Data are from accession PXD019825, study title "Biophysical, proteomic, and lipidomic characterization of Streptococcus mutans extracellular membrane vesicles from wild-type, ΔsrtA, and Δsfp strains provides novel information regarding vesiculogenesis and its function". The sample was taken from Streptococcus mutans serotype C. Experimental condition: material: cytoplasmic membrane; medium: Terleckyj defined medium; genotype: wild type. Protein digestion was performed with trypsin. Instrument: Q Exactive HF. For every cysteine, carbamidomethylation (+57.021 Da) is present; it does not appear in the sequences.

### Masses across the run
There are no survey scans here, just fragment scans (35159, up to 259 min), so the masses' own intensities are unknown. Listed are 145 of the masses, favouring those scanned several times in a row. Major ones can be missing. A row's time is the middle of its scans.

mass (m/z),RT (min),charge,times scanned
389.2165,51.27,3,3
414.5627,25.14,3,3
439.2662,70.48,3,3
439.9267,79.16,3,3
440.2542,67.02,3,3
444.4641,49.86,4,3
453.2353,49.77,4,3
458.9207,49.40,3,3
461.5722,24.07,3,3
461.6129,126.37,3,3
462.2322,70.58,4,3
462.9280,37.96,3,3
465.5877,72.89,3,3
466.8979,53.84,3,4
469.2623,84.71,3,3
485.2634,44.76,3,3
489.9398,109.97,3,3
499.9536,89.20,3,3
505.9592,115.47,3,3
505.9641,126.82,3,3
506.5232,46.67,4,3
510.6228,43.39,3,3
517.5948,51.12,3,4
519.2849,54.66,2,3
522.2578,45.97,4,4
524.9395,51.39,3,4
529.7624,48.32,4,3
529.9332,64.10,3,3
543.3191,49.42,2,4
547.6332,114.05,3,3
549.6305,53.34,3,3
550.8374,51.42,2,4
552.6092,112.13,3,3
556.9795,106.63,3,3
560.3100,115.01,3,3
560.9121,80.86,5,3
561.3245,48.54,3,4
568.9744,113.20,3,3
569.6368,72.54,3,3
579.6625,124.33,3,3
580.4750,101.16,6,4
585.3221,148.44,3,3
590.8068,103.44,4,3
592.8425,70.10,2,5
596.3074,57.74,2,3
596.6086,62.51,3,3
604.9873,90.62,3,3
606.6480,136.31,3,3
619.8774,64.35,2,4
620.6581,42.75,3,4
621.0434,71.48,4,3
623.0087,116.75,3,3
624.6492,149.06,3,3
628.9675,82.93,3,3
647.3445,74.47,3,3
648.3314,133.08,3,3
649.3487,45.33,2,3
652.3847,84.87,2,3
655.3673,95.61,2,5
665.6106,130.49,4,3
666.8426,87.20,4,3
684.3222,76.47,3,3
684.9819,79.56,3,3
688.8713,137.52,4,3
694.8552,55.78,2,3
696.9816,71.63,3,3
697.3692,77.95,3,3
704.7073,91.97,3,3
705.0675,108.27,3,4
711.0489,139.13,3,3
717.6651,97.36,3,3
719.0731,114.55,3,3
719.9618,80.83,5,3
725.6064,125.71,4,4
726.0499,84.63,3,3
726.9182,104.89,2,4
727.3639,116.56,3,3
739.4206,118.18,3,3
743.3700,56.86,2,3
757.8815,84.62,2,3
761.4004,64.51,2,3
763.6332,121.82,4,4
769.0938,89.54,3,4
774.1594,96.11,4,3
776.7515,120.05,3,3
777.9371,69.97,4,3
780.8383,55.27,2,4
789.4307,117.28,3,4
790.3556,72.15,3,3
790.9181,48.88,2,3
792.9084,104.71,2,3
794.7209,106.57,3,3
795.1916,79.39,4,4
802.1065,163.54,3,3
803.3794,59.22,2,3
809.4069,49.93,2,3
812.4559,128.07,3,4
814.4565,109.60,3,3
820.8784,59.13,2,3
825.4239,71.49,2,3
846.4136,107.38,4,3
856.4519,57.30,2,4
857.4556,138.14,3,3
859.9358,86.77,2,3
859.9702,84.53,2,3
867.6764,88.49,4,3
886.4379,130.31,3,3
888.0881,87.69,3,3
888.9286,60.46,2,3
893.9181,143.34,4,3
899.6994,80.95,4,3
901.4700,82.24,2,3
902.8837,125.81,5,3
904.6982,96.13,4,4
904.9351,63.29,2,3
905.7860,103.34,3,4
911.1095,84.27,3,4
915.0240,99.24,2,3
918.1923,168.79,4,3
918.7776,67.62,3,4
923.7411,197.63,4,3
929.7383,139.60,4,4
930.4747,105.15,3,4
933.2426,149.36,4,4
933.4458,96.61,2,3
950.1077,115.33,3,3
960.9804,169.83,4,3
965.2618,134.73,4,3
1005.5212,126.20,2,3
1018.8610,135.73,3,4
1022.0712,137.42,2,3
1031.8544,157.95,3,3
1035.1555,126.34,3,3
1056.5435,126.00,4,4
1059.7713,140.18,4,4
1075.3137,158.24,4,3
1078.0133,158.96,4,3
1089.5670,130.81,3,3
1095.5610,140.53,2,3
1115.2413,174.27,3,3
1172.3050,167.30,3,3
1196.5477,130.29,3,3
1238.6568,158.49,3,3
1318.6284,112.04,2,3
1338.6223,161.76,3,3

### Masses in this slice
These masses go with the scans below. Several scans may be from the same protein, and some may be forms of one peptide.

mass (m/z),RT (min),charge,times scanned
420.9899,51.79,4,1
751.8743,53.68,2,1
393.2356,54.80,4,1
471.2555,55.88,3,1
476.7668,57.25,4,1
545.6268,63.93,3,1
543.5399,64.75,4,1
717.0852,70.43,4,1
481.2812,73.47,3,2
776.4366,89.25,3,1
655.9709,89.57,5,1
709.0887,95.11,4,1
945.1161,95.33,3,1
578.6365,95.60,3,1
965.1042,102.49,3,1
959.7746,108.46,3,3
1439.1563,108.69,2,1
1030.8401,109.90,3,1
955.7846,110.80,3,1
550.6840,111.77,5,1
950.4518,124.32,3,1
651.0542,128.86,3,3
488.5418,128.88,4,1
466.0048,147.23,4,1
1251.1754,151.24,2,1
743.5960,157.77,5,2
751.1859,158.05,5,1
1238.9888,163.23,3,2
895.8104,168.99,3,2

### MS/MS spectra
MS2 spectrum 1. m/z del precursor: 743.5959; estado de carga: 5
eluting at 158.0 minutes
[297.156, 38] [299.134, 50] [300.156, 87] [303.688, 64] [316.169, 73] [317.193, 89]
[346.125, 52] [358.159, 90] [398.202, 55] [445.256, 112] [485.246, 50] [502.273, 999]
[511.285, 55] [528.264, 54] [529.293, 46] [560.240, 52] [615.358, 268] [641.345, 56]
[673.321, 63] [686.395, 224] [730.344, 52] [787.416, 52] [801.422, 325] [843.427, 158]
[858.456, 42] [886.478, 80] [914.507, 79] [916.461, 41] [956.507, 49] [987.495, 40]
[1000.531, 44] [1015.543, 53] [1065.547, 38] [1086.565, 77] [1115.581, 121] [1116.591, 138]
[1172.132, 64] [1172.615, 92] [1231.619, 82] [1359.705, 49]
ID: AMLEDIAVLTGGTVITEDLGLELKDTTIDALGQAAR
Match probability: 0.99
Source protein: Chaperonin GroEL (groEL, Q8CWW6)
Explained peaks:
int DIA: 300.156
b3: 316.169
y3: 317.193
int TED: 346.125
int LED: 358.159
y4: 445.256
y5-NH3: 485.246
y5: 502.273
b5: 560.240
y6: 615.358
b6: 673.321
y7: 686.395
y8: 801.422
b8: 843.427
y17++: 886.478
y9: 914.507
b9: 956.507
y19++: 1000.531
y10: 1015.543
y21++: 1115.581
y11: 1116.591
y22++: 1172.132
y12: 1231.619
y13: 1359.705

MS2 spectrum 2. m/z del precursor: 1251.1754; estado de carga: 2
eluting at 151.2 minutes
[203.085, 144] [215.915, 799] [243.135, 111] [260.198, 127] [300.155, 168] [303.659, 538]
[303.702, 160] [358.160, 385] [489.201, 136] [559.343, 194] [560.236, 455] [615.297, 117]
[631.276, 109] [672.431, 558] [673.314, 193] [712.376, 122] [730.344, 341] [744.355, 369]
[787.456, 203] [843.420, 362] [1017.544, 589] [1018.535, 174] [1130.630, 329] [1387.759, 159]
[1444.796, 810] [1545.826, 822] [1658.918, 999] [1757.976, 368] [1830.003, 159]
Compared with scan 1, this peptide measures about 1212.61 Da lighter. Recurring here: scan 1's b5, b6 and b8.
ID: AMLEDIAVLTGGTVITEDLGLELK
Match probability: 0.99
Source protein: Chaperonin GroEL (groEL, Q8CWW6)
Explained peaks:
b2: 203.085
int LE: 243.135
y2: 260.198
int DIA: 300.155
int LED: 358.160
int MLED: 489.201
y5: 559.343
b5: 560.236
y6: 672.431
b6: 673.314
b7: 744.355
y7: 787.456
b8: 843.420
y9: 1017.544
y10: 1130.630
y13: 1387.759
y14: 1444.796
y15: 1545.826
y16: 1658.918
y17: 1757.976

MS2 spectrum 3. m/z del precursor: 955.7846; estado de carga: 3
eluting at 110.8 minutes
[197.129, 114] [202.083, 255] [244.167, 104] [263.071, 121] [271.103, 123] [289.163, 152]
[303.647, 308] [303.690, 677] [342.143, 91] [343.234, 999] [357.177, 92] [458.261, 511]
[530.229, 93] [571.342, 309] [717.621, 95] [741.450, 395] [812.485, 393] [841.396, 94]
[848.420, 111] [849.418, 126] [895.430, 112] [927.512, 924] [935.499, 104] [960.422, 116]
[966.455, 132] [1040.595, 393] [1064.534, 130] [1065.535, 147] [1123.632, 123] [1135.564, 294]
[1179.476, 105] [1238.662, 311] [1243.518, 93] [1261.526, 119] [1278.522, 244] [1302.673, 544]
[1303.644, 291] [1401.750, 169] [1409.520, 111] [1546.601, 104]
ID: NSSAGTGFNAANGEWVDM[Oxidation]IDAGIIDPVK
Match probability: 0.90
Source protein: Chaperonin GroEL (groEL, Q8CWW6)
Explained peaks:
int PV: 197.129
b2: 202.083
int DM[Oxidation]: 263.071
b3-H2O: 271.103
b4-H2O: 342.143
y3: 343.234
int IDAG: 357.177
y4: 458.261
y5: 571.342
y7: 741.450
y8: 812.485
y9: 927.512
b11-H2O: 960.422
y10: 1040.595
y11-CH4SO: 1123.632
y12-CH4SO: 1238.662
b14: 1278.522
y12: 1302.673

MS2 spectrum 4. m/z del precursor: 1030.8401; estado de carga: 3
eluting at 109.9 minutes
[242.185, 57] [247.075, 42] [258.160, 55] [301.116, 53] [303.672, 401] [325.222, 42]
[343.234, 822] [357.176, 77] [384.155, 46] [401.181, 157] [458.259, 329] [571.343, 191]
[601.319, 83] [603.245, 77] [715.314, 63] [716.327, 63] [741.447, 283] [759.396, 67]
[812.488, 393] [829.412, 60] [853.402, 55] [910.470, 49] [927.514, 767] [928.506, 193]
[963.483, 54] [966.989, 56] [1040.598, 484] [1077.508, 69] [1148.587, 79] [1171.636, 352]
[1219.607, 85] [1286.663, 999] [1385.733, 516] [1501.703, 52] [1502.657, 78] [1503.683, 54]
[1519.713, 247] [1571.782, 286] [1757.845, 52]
Against scan 3, the neutral mass is about 225.17 Da heavier. The peaks in common include that scan's y3, y4, y5, y7, y8, y9 and y10.
ID: LKNSSAGTGFNAANGEWVDMIDAGIIDPVK
Match probability: 0.99
Source protein: Chaperonin GroEL (groEL, Q8CWW6)
Explained peaks:
b2: 242.185
int DM: 247.075
int NGE: 301.116
y3-H2O: 325.222
y3: 343.234
int IDAG: 357.176
int WVD: 401.181
y4: 458.259
y5: 571.343
y7: 741.447
b8: 759.396
y8: 812.488
b17++: 853.402
y9: 927.514
b10: 963.483
y10: 1040.598
y11: 1171.636
b13: 1219.607
y12: 1286.663
y13: 1385.733
b16-H2O: 1501.703
b16: 1519.713

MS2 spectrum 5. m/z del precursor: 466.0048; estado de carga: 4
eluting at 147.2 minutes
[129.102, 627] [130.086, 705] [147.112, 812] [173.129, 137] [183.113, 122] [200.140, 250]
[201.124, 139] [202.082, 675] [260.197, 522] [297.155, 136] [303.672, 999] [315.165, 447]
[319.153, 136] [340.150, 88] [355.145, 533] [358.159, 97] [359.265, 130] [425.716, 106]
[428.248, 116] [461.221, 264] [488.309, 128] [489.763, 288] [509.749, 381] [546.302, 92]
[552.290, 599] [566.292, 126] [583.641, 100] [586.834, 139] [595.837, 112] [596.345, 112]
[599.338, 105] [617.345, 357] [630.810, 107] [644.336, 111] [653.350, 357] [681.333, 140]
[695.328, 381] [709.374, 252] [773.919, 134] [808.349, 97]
ID: no confident match

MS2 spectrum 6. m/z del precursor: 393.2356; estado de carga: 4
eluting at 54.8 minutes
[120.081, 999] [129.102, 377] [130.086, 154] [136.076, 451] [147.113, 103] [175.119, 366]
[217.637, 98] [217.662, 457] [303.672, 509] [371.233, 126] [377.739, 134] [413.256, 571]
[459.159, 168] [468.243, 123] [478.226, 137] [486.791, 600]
ID: KELNLFANIRPVR
Match probability: 0.90
Source protein: 3-isopropylmalate dehydrogenase (leuB, Q8DTG3)
Explained peaks:
imm(F): 120.081
y1: 175.119
b3: 371.233
y6++: 377.739
y7++: 413.256
b4-NH3: 468.243
y8++: 486.791

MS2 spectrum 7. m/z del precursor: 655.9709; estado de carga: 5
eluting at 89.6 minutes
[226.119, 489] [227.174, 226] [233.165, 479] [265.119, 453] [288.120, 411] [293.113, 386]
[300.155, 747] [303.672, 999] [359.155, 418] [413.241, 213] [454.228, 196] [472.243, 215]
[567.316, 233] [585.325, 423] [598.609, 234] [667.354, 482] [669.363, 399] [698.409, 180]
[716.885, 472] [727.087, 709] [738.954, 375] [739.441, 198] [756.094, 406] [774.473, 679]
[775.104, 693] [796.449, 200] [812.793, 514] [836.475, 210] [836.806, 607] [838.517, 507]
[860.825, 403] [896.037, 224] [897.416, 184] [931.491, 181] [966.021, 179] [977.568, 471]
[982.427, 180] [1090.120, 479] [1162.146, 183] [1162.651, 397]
ID: TADAILLAAIGSPQYDKAPVRPEQGLLAIRK
Match probability: 0.90
Source protein: 3-isopropylmalate dehydrogenase (leuB, Q8DTG3)
Explained peaks:
int PQ: 226.119
int IL: 227.174
b3: 288.120
int DAI: 300.155
b4: 359.155
int DAIL: 413.241
b5-H2O: 454.228
b5: 472.243
b6-H2O: 567.316
b6: 585.325
b7: 698.409
y19+++: 727.087
y13++: 738.954
y20+++: 756.094
y14++: 774.473
y21+++: 775.104
y22+++: 812.793
y23+++: 836.475
y23+++ M+1: 836.806
y15++: 838.517
y16++: 896.037
y17++: 977.568
y19++: 1090.120
y21++: 1162.146
y21++ M+1: 1162.651

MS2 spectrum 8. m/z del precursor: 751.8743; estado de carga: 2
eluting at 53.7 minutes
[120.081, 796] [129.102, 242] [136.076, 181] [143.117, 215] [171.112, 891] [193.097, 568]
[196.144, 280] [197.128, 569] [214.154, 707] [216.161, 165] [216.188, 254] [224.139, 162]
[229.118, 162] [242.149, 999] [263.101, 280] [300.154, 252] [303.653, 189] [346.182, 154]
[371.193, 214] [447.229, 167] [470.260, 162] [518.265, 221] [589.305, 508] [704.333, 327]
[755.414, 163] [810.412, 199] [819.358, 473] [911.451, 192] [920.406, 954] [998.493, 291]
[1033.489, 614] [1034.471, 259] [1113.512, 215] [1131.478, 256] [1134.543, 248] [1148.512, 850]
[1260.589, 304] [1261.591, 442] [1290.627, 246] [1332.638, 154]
ID: VAALDLTDDAATGRN
Match probability: 0.99
Source protein: Chaperonin GroEL (groEL, Q8CWW6)
Explained peaks:
a2: 143.117
b2: 171.112
a3: 214.154
b3-H2O: 224.139
int LD: 229.118
b3: 242.149
int ALD: 300.154
y3: 346.182
int AALD: 371.193
y4: 447.229
b5: 470.260
y5: 518.265
y6: 589.305
y7: 704.333
y8: 819.358
y9: 920.406
y10: 1033.489
y11-NH3: 1131.478
y11: 1148.512
y12: 1261.591
y13: 1332.638

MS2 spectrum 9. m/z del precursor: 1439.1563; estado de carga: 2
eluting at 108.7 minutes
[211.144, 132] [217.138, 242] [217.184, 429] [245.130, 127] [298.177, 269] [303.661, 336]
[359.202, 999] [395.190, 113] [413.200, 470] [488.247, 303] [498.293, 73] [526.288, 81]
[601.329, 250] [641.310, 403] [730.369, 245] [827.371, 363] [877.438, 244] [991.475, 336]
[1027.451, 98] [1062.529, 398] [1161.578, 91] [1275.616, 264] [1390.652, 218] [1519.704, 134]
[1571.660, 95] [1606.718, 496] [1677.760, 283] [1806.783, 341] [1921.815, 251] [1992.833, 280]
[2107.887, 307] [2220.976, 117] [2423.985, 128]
ID: MLPISDLDADEASEDNVANFELEPSR
Match probability: 0.99
Source protein: ATP synthase gamma chain (atpG, P95788)
Explained peaks:
int LP: 211.144
a2: 217.138
b2: 245.130
int PIS: 298.177
y3: 359.202
int PISD: 413.200
y4: 488.247
int PISDL: 526.288
y5: 601.329
int PISDLD: 641.310
y6: 730.369
y7: 877.438
y8: 991.475
y9: 1062.529
y10: 1161.578
y11: 1275.616
y12: 1390.652
y13: 1519.704
y14: 1606.718
y15: 1677.760
y16: 1806.783
y17: 1921.815
y18: 1992.833
y19: 2107.887
y20: 2220.976

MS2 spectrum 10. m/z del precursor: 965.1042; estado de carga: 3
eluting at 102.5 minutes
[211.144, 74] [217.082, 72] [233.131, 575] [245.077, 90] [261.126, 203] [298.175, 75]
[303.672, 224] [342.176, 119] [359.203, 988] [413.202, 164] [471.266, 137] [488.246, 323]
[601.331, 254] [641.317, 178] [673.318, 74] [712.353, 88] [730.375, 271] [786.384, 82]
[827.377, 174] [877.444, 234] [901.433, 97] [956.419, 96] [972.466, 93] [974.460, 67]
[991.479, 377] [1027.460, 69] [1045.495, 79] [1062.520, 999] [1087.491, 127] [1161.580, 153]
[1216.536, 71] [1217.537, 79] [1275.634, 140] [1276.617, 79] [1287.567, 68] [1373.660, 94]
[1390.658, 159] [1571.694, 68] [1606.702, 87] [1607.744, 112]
Compared with scan 9, the neutral mass is about 15.99 Da heavier. The peaks in common include scan 9's y6, y7, y8, y9, y10, y11, y12 and y14. Moved by the same mass: that scan's b2 to 261.126.
ID: M[Oxidation]LPISDLDADEASEDNVANFELEPSR
Match probability: 0.99
Source protein: ATP synthase gamma chain (atpG, P95788)
Explained peaks:
int LP: 211.144
int SE: 217.082
a2: 233.131
int DE: 245.077
b2: 261.126
int PIS: 298.175
y3-NH3: 342.176
y3: 359.203
int PISD: 413.202
b4: 471.266
y4: 488.246
y5: 601.331
int PISDLD: 641.317
b6: 673.318
y6-H2O: 712.353
y6: 730.375
y7: 877.444
b8: 901.433
b9: 972.466
y8-NH3: 974.460
y8: 991.479
y9-NH3: 1045.495
y9: 1062.520
b10: 1087.491
y10: 1161.580
b11: 1216.536
b11 M+1: 1217.537
y11: 1275.634
b12: 1287.567
y25++: 1373.660
y12: 1390.658
y14: 1606.702

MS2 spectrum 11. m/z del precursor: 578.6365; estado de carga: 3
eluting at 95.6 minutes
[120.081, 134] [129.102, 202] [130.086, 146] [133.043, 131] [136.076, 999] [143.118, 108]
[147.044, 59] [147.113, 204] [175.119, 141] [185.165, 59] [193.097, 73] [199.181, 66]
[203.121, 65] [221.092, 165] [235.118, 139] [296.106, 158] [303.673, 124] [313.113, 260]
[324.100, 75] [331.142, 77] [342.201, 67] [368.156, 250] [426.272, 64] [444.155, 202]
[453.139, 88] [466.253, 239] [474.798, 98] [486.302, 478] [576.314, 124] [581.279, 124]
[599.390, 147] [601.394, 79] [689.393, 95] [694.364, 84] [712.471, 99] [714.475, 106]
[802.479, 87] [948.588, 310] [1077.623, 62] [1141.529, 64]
ID: YGLCYEPHLLDLIK
Match probability: 0.99
Source protein: pyridoxal kinase (IGS65_003430, A0AAX1K487)
Explained peaks:
y1-H2O: 129.102
y1-NH3: 130.086
imm(C(cam)): 133.043
imm(Y): 136.076
y1: 147.113
a2: 193.097
b2: 221.092
int GLC: 331.142
int LLD: 342.201
y7++: 426.272
y8++: 474.798
int PHLLD: 576.314
y5: 601.394
int PHLLDL: 689.393
y6: 714.475
y8: 948.588
y9: 1077.623

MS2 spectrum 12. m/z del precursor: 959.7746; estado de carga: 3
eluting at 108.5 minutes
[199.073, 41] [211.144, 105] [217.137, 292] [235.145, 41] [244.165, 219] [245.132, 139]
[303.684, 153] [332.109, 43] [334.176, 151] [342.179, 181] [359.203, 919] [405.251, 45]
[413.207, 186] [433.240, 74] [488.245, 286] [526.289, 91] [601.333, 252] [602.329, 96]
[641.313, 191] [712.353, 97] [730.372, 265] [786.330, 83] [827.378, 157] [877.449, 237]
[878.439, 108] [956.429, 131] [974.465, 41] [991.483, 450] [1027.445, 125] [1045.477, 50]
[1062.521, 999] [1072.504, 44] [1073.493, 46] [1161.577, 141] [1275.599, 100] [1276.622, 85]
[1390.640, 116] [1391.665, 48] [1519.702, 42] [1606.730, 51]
The same neutral mass as scan 9, in a different charge state and at about the same time. The peaks in common include scan 9's y5, y6, y7, y8, y9, y10, y13 and y14.
ID: MLPISDLDADEASEDNVANFELEPSR
Match probability: 0.99
Source protein: ATP synthase gamma chain (atpG, P95788)
Explained peaks:
int LP: 211.144
a2: 217.137
b2: 245.132
int SED: 332.109
y3: 359.203
y4: 488.245
int PISDL: 526.289
y5: 601.333
int PISDLD: 641.313
y6: 730.372
y7: 877.449
y8-NH3: 974.465
y8: 991.483
y9: 1062.521
y10: 1161.577
y13: 1519.702
y14: 1606.730

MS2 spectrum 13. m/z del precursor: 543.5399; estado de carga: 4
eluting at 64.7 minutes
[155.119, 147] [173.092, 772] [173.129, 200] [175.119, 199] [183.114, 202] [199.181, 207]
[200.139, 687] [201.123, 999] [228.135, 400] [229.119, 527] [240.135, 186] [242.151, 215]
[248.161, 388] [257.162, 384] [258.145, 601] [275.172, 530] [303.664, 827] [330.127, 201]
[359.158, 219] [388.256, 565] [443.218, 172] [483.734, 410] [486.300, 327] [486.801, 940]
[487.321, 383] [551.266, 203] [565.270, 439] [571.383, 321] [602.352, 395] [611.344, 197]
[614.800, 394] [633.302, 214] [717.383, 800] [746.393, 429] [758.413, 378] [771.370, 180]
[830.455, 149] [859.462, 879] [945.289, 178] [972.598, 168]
ID: TAADNKNIHYVIIDDVIQK with an M+1 precursor
Match probability: 0.90
Source protein: BMP family protein (lpp, Q4U3W7)
Explained peaks:
b2: 173.092
y2-H2O: 257.162
y2-NH3: 258.145
y2: 275.172
int DDV: 330.127
b4: 359.158
y3: 388.256
y4: 487.321
y5: 602.352
y6: 717.383
y7: 830.455

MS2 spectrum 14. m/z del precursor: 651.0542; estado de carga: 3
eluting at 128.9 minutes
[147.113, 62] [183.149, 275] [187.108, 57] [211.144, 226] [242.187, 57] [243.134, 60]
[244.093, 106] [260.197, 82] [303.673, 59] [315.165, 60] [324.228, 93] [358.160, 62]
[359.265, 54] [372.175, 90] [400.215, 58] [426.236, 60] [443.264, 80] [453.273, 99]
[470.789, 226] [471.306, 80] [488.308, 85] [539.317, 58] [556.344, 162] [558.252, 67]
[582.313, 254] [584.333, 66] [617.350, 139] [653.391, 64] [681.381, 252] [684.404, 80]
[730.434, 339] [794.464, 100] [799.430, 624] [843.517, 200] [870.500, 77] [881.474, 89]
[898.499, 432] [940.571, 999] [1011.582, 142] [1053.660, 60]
ID: KISNIQDVLPLLEEVLK
Match probability: 0.99
Source protein: Chaperonin GroEL (groEL, Q8CWW6)
Explained peaks:
y1: 147.113
int LP-CO: 183.149
int LP: 211.144
b2: 242.187
int LE: 243.134
int QD: 244.093
y2: 260.197
int ISN: 315.165
int LPL: 324.228
int EEV: 358.160
y3: 359.265
int LEE: 372.175
b7++: 400.215
b4-NH3: 426.236
b4: 443.264
int PLLE: 453.273
y8++: 470.789
y4: 488.308
b5-NH3: 539.317
b5: 556.344
int PLLEE: 582.313
y5: 617.350
int PLLEEV: 681.381
b6: 684.404
y6: 730.434
b7: 799.430
y7: 843.517
a8: 870.500
b8-NH3: 881.474
b8: 898.499
y8: 940.571
b9: 1011.582
y9: 1053.660

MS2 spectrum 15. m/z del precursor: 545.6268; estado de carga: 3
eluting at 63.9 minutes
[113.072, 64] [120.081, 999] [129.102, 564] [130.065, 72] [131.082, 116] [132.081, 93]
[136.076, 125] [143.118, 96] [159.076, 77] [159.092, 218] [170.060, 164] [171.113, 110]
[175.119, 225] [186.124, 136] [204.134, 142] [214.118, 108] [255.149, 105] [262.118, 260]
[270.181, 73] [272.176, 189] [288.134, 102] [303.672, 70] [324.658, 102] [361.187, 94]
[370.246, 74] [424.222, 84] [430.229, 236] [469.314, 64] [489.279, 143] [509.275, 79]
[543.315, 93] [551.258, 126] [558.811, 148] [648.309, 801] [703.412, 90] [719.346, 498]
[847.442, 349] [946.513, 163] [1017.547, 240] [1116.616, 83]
ID: GTFNVVAVKAPGFGDR
Match probability: 0.99
Source protein: Chaperonin GroEL (groEL, Q8CWW6)
Explained peaks:
imm(F): 120.081
a2: 131.082
int VA-CO: 143.118
b2: 159.076
int VA: 171.113
y1: 175.119
int NV-CO: 186.124
int NV: 214.118
int FN: 262.118
int VVA: 270.181
b3-H2O: 288.134
y6++: 324.658
int FNV: 361.187
int AVKA: 370.246
y8++: 424.222
y10++: 509.275
y5: 551.258
y11++: 558.811
y6: 648.309
y7: 719.346
y8: 847.442
y9: 946.513
y10: 1017.547
y11: 1116.616

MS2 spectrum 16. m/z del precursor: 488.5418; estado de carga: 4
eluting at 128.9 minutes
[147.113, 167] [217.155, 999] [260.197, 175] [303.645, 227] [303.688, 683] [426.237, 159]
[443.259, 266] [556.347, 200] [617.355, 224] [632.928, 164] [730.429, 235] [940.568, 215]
The same neutral mass as scan 14, at another charge and at about the same time. Recurring here: scan 14's b4, b5, y1, y2, y5, y6 and y8.
ID: KISNIQDVLPLLEEVLK
Match probability: 0.90
Source protein: Chaperonin GroEL (groEL, Q8CWW6)
Explained peaks:
y1: 147.113
y2: 260.197
b4-NH3: 426.237
b4: 443.259
b5: 556.347
y5: 617.355
y6: 730.429
y8: 940.568

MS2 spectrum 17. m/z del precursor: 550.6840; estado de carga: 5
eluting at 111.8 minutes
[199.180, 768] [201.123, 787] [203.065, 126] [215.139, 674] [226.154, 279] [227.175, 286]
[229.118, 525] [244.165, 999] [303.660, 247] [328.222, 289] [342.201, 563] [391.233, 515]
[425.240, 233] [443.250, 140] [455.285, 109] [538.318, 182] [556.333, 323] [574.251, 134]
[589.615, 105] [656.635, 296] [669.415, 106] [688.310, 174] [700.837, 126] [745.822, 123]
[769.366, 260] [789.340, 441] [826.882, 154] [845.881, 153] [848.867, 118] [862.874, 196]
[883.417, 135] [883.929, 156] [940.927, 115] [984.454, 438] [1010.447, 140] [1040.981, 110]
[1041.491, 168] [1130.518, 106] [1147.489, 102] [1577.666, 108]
ID: TLLLDLISDLDHNRPENFHDFPK
Match probability: 0.98
Source protein: AAA family ATPase (IGS65_001760, A0AAX1K3D5)
Explained peaks:
int LL-CO: 199.180
int IS: 201.123
int SD: 203.065
b2: 215.139
y2-H2O: 226.154
int LL: 227.175
int LD: 229.118
y2: 244.165
b3: 328.222
int LLD: 342.201
y3: 391.233
int LLLD: 455.285
b5-H2O: 538.318
b5: 556.333
y16+++: 656.635
b6: 669.415
y11++: 700.837
y12++: 769.366
y13++: 826.882
y14++: 883.417
y15++: 940.927
y16++: 984.454
y9: 1130.518

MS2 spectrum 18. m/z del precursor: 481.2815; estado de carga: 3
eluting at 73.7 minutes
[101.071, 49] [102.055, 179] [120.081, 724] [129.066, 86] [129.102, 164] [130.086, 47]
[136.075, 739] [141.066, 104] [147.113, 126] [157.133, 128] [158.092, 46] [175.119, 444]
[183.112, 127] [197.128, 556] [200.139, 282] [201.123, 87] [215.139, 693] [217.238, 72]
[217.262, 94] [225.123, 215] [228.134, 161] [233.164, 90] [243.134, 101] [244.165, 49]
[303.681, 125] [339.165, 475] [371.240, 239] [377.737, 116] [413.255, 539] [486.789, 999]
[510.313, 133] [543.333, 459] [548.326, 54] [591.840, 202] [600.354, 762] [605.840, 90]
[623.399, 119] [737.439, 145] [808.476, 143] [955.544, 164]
Compared with scan 6, the neutral mass is about 128.09 Da lighter. Recurring here: that scan's y1, y6++, y7++ and y8++.
ID: ELNLFANIRPVR
Match probability: 0.99
Source protein: 3-isopropylmalate dehydrogenase (leuB, Q8DTG3)
Explained peaks:
a1: 102.055
imm(F): 120.081
y1-NH3: 158.092
y1: 175.119
int PV: 197.128
int LN-CO: 200.139
a2: 215.139
b2-H2O: 225.123
int LN: 228.134
b2: 243.134
b3-H2O: 339.165
y3: 371.240
y6++: 377.737
y7++: 413.255
y8++: 486.789
y4-NH3: 510.313
y9++: 543.333
y10-NH3++: 591.840
y10++: 600.354
y5-NH3: 623.399
y6-NH3: 737.439
y7-NH3: 808.476
y8-NH3: 955.544

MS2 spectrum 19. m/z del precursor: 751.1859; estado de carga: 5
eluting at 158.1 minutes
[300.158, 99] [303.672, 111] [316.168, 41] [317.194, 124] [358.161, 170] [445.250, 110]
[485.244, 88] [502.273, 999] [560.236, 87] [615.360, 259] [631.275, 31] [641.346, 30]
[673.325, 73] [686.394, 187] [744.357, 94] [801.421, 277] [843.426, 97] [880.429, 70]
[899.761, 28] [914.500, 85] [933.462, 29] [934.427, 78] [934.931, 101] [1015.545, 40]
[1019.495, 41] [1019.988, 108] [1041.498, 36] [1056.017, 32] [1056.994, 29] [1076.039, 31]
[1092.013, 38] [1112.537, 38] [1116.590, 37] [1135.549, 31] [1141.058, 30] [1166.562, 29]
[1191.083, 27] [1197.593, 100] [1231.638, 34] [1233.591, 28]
ID: AMLEDIAVLTGGTVITEDLGLELKDTTIDALGQAAR and a calcium ion in place of two protons (+37.947 Da), position not fixed by the fragments
Match probability: 0.40
Source protein: Chaperonin GroEL (groEL, Q8CWW6), if the peptide is right
Explained peaks:
b3: 316.168
y3: 317.194
int LED: 358.161
y4: 445.250
y5-NH3: 485.244
y5: 502.273
b5: 560.236
y6: 615.360
b6: 673.325
y7: 686.394
b7: 744.357
y8: 801.421
b8: 843.426
y9: 914.500
y10: 1015.545
y19++: 1019.495
y11: 1116.590
y22++: 1191.083
y12: 1231.638

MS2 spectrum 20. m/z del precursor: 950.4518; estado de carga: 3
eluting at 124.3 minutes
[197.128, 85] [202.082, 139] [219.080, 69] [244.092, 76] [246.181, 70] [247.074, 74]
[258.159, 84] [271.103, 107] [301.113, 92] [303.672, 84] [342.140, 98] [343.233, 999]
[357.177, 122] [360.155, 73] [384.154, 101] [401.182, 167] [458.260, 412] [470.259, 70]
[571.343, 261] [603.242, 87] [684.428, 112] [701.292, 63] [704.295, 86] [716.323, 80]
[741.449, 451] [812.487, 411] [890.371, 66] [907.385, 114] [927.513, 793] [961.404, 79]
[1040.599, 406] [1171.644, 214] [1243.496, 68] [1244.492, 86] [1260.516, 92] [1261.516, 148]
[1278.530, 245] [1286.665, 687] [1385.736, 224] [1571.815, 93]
Against scan 3, this peptide measures about 16.00 Da lighter. Shared peaks include scan 3's b14, y3, y4, y5, y7, y8, y9 and y10. Shifted by that mass: that scan's y12 to 1286.665.
ID: NSSAGTGFNAANGEWVDMIDAGIIDPVK
Match probability: 0.99
Source protein: Chaperonin GroEL (groEL, Q8CWW6)
Explained peaks:
int PV: 197.128
b2: 202.082
int DM-CO: 219.080
int DAG: 244.092
y2: 246.181
int DM: 247.074
b3-H2O: 271.103
int NGE: 301.113
b4-H2O: 342.140
y3: 343.233
int IDAG: 357.177
b4: 360.155
int WVD: 401.182
y4: 458.260
y5: 571.343
y6: 684.428
b8-H2O: 704.295
y7: 741.449
y8: 812.487
b10-NH3: 890.371
b10: 907.385
y9: 927.513
b11-NH3: 961.404
y10: 1040.599
y11: 1171.644
b14-H2O: 1260.516
b14-NH3: 1261.516
b14: 1278.530
y12: 1286.665
y13: 1385.736
y14: 1571.815

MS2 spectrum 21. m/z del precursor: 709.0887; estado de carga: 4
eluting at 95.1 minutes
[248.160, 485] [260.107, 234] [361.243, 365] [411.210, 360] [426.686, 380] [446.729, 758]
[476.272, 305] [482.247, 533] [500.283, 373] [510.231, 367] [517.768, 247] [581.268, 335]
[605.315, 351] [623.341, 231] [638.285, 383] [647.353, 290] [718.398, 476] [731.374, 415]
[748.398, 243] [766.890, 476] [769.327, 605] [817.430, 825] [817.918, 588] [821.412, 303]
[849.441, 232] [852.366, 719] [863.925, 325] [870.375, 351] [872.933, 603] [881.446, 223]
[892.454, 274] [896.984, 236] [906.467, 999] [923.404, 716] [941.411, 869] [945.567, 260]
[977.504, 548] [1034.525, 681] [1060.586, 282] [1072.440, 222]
ID: TAEHAAGMTAMQTATDNADKVIEDLTK
Match probability: 0.99
Source protein: ATP synthase gamma chain (atpG, P95788)
Explained peaks:
y2: 248.160
int MQ: 260.107
y3: 361.243
b9-H2O++: 426.686
y4: 476.272
b5: 510.231
b6: 581.268
y5: 605.315
y11++: 623.341
b7: 638.285
y6: 718.398
y13++: 731.374
y14++: 766.890
b8: 769.327
y15++: 817.430
b9-H2O: 852.366
b9: 870.375
y16-NH3++: 872.933
y16++: 881.446
b10-H2O: 923.404
b10: 941.411
y8: 945.567
y9: 1060.586
b11: 1072.440
Probably co-isolated: HTDLSPLGAAALAGTTFPIDR/3 at m/z 708.71, with y4 500.283, y5 647.353, y6 748.398, b8 821.412, y7 849.441, b9 892.454, y8 906.467, y9 977.504, b11 1034.525

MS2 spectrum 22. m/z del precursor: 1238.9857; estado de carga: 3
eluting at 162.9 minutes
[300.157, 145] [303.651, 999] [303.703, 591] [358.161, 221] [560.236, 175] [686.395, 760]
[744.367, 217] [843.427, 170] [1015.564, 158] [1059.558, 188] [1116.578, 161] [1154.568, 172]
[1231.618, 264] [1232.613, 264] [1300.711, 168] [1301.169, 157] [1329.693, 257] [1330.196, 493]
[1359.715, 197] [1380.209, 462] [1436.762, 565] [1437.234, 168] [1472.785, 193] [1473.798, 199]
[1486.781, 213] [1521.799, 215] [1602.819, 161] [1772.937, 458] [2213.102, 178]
ID: unidentified

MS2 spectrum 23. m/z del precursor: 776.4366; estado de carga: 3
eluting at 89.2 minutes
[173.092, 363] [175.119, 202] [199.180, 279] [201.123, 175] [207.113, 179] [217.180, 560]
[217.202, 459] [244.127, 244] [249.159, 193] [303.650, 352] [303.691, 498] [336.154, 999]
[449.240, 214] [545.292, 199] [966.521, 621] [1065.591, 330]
ID: TAYIVITSDKGLVGAYNSTILK
Match probability: 0.60
Source protein: ATP synthase gamma chain (atpG, P95788), if the peptide is right
Explained peaks:
b2: 173.092
int DK: 244.127
b3: 336.154
b4: 449.240
y9: 966.521
y10: 1065.591

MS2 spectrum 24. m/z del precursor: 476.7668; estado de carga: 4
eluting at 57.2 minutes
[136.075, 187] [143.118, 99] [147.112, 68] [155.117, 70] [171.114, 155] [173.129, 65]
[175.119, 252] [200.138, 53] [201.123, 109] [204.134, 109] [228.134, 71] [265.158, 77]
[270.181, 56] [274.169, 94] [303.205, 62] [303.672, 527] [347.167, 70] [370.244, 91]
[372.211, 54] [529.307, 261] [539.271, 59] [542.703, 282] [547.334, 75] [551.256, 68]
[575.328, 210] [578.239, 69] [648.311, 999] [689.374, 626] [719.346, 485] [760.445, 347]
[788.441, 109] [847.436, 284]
Relative to scan 15, this peptide measures about 269.18 Da heavier. Recurring here: scan 15's y1, y5, y6, y7 and y8.
ID: IRGTFNVVAVKAPGFGDR
Match probability: 0.99
Source protein: Chaperonin GroEL (groEL, Q8CWW6)
Explained peaks:
int VA-CO: 143.118
int VA: 171.114
y1: 175.119
int KA: 200.138
int VVA: 270.181
y3: 347.167
int AVKA: 370.244
b10++: 529.307
a5: 547.334
y5: 551.256
b5: 575.328
y6: 648.311
b6: 689.374
y7: 719.346
a7: 760.445
b7: 788.441
y8: 847.436

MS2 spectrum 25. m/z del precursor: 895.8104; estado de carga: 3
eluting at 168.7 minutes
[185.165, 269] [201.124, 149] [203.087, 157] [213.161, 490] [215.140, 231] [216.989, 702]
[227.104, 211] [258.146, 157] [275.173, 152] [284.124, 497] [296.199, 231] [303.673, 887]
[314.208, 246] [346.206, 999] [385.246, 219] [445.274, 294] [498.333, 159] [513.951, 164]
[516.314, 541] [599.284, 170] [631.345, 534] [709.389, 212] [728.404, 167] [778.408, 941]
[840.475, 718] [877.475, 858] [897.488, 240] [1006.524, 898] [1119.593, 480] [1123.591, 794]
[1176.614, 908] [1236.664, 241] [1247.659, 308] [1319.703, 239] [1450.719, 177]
ID: IVTLAGDGIGPEIMAAGLEVFDAVAQK
Match probability: 0.99
Source protein: 3-isopropylmalate dehydrogenase (leuB, Q8DTG3)
Explained peaks:
a2: 185.165
int VT: 201.124
b2: 213.161
int TL: 215.140
int PE: 227.104
y2-NH3: 258.146
y2: 275.173
int GPE: 284.124
b3-H2O: 296.199
b3: 314.208
y3: 346.206
int VTLA: 385.246
y4: 445.274
b5: 498.333
y5: 516.314
y6: 631.345
b8-H2O: 709.389
y7: 778.408
b9: 840.475
y8: 877.475
b10: 897.488
y9: 1006.524
y10: 1119.593
b12: 1123.591
y11: 1176.614
b13: 1236.664
y12: 1247.659

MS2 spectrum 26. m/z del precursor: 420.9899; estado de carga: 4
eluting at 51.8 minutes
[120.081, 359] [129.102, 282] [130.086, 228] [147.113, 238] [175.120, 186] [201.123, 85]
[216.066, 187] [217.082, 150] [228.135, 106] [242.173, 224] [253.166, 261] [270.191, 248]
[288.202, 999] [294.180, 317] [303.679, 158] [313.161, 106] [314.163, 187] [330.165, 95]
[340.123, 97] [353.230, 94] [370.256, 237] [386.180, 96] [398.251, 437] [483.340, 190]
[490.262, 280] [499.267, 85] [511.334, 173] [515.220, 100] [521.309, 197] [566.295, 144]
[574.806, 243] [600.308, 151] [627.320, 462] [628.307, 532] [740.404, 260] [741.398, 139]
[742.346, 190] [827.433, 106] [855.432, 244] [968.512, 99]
ID: IRQITTDLLHSDLR
Match probability: 0.99
Source protein: ATP synthase gamma chain (atpG, P95788)
Explained peaks:
y1: 175.120
int TD: 217.082
b2-NH3: 253.166
b2: 270.191
y2: 288.202
y5++: 314.163
int TDL: 330.165
int HSD: 340.123
a3: 370.256
b3: 398.251
a4: 483.340
y4: 490.262
b4: 511.334
y5: 627.320
y6: 740.404
y8: 968.512

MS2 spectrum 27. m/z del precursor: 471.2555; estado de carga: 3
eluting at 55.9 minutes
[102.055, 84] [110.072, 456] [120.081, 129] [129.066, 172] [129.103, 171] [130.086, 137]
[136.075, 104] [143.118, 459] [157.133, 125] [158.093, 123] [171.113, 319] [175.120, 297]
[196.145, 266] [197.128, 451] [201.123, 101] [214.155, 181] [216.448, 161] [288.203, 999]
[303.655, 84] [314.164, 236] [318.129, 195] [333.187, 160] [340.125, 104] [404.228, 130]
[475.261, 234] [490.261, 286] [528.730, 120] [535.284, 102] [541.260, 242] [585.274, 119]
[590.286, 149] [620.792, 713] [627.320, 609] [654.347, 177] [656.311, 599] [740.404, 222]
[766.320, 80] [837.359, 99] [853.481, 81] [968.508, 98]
Against scan 26, the neutral mass is about 269.19 Da lighter. Shared peaks include scan 26's y1, y2, y4, y5, y5++, y6 and y8.
ID: QITTDLLHSDLR
Match probability: 0.99
Source protein: ATP synthase gamma chain (atpG, P95788)
Explained peaks:
imm(H): 110.072
y1-NH3: 158.093
y1: 175.120
a2: 214.155
y2: 288.203
y5++: 314.164
int TTD: 318.129
int HSD: 340.125
y4: 490.261
y9++: 535.284
b5-H2O: 541.260
y5: 627.320
b6-H2O: 654.347
y6: 740.404
y7: 853.481
y8: 968.508

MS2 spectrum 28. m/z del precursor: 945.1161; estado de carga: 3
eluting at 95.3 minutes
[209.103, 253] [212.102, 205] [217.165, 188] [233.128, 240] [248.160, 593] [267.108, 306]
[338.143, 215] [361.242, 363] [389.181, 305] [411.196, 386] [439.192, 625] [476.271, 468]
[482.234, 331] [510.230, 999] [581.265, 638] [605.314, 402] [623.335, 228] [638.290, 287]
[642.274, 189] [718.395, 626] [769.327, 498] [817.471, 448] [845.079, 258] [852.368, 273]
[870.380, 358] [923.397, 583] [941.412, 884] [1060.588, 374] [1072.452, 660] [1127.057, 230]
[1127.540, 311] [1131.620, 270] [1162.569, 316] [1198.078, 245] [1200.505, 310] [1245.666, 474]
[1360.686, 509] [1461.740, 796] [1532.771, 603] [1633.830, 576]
The same neutral mass as scan 21, at another charge and at about the same time. Recurring here: scan 21's b11, y2, y3, y4, y5, y6, y9 and y11++.
ID: TAEHAAGMTAMQTATDNADKVIEDLTK
Match probability: 0.99
Source protein: ATP synthase gamma chain (atpG, P95788)
Explained peaks:
int HA: 209.103
y2: 248.160
int EH: 267.108
int AEH: 338.143
y3: 361.242
a4: 411.196
b4: 439.192
y4: 476.271
a5: 482.234
b5: 510.230
b6: 581.265
y5: 605.314
y11++: 623.335
b7: 638.290
b13-H2O++: 642.274
y6: 718.395
b8: 769.327
y7: 817.471
b9-H2O: 852.368
b9: 870.380
b10-H2O: 923.397
b10: 941.412
y9: 1060.588
b11: 1072.452
y21++: 1127.057
y10: 1131.620
y22++: 1162.569
y23++: 1198.078
b12: 1200.505
y11: 1245.666
y12: 1360.686
y13: 1461.740
y14: 1532.771
y15: 1633.830

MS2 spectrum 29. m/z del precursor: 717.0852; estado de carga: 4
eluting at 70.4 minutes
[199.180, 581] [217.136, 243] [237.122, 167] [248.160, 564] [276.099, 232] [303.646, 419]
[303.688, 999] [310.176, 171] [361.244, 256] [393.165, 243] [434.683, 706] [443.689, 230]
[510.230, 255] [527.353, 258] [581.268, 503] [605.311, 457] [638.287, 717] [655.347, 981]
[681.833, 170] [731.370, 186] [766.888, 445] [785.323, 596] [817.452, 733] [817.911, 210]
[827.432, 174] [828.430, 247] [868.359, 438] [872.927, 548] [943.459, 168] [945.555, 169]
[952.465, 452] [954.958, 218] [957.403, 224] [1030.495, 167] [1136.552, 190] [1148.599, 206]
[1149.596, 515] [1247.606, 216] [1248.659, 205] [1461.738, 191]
Compared with scan 28, this peptide measures about 31.99 Da heavier. Shared peaks include scan 28's b5, b6, b7, y2, y3, y5, y7 and y13.
ID: TAEHAAGM[Oxidation]TAM[Oxidation]QTATDNADKVIEDLTK
Match probability: 0.99
Source protein: ATP synthase gamma chain (atpG, P95788)
Explained peaks:
y2: 248.160
int M[Oxidation]Q: 276.099
y3: 361.244
b8++: 393.165
b9-H2O++: 434.683
b9++: 443.689
b5: 510.230
b6: 581.268
y5: 605.311
b7: 638.287
y13++: 731.370
y14++: 766.888
b8: 785.323
y7: 817.452
b9-H2O: 868.359
y16-NH3++: 872.927
y8: 945.555
y17++: 954.958
b10: 957.403
y13: 1461.738

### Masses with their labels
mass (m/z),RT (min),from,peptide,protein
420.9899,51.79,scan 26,IRQITTDLLHSDLR,atpG
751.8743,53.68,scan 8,VAALDLTDDAATGRN,groEL
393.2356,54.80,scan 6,KELNLFANIRPVR,leuB
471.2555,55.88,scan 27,QITTDLLHSDLR,atpG
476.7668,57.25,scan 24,IRGTFNVVAVKAPGFGDR,groEL
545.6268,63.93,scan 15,GTFNVVAVKAPGFGDR,groEL
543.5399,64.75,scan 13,TAADNKNIHYVIIDDVIQK with an M+1 precursor,lpp
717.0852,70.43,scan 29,TAEHAAGM[Oxidation]TAM[Oxidation]QTATDNADKVIEDLTK,atpG
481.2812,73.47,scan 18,ELNLFANIRPVR,leuB
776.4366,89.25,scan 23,TAYIVITSDKGLVGAYNSTILK (uncertain),"atpG, if the peptide is right"
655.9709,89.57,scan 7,TADAILLAAIGSPQYDKAPVRPEQGLLAIRK,leuB
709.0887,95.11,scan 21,TAEHAAGMTAMQTATDNADKVIEDLTK,atpG
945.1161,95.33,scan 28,TAEHAAGMTAMQTATDNADKVIEDLTK,atpG
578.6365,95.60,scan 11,YGLCYEPHLLDLIK,pyridoxal kinase (A0AAX1K487)
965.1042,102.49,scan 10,M[Oxidation]LPISDLDADEASEDNVANFELEPSR,atpG
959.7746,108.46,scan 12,MLPISDLDADEASEDNVANFELEPSR,atpG
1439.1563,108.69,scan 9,MLPISDLDADEASEDNVANFELEPSR,atpG
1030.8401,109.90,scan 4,LKNSSAGTGFNAANGEWVDMIDAGIIDPVK,groEL
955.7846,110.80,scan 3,NSSAGTGFNAANGEWVDM[Oxidation]IDAGIIDPVK,groEL
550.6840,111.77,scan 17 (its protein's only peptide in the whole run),TLLLDLISDLDHNRPENFHDFPK,AAA family ATPase (A0AAX1K3D5) (rests on one peptide)
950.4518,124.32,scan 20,NSSAGTGFNAANGEWVDMIDAGIIDPVK,groEL
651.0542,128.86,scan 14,KISNIQDVLPLLEEVLK,groEL
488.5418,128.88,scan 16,KISNIQDVLPLLEEVLK,groEL
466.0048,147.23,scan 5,unlabelled,-
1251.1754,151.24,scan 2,AMLEDIAVLTGGTVITEDLGLELK,groEL
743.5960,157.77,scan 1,AMLEDIAVLTGGTVITEDLGLELKDTTIDALGQAAR,groEL
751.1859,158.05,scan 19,"AMLEDIAVLTGGTVITEDLGLELKDTTIDALGQAAR plus a calcium ion in place of two protons (+37.947 Da), site not determined (only a guess)","groEL, if the peptide is right"
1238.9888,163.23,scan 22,unlabelled,-
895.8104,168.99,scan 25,IVTLAGDGIGPEIMAAGLEVFDAVAQK,leuB

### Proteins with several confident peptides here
- Scans 1, 2, 3, 4, 8, 14, 15, 16, 20 and 24: 8 peptides of Chaperonin GroEL (groEL, Q8CWW6). These scans cover residues 224-240, 265-282, 285-320, 424-438 and 466-495 of its 542 residues. Scan 19 may belong here too.
- Scans 6, 7, 18 and 25: 4 peptides of 3-isopropylmalate dehydrogenase (leuB, Q8DTG3). These scans cover residues 4-30 and 64-106 of its 344 residues.
- Scans 9, 10, 12, 21, 26, 27, 28 and 29: 4 peptides of ATP synthase gamma chain (atpG, P95788). These scans cover residues 50-63, 191-216 and 241-267 of its 292 residues. Scan 23 may belong here too.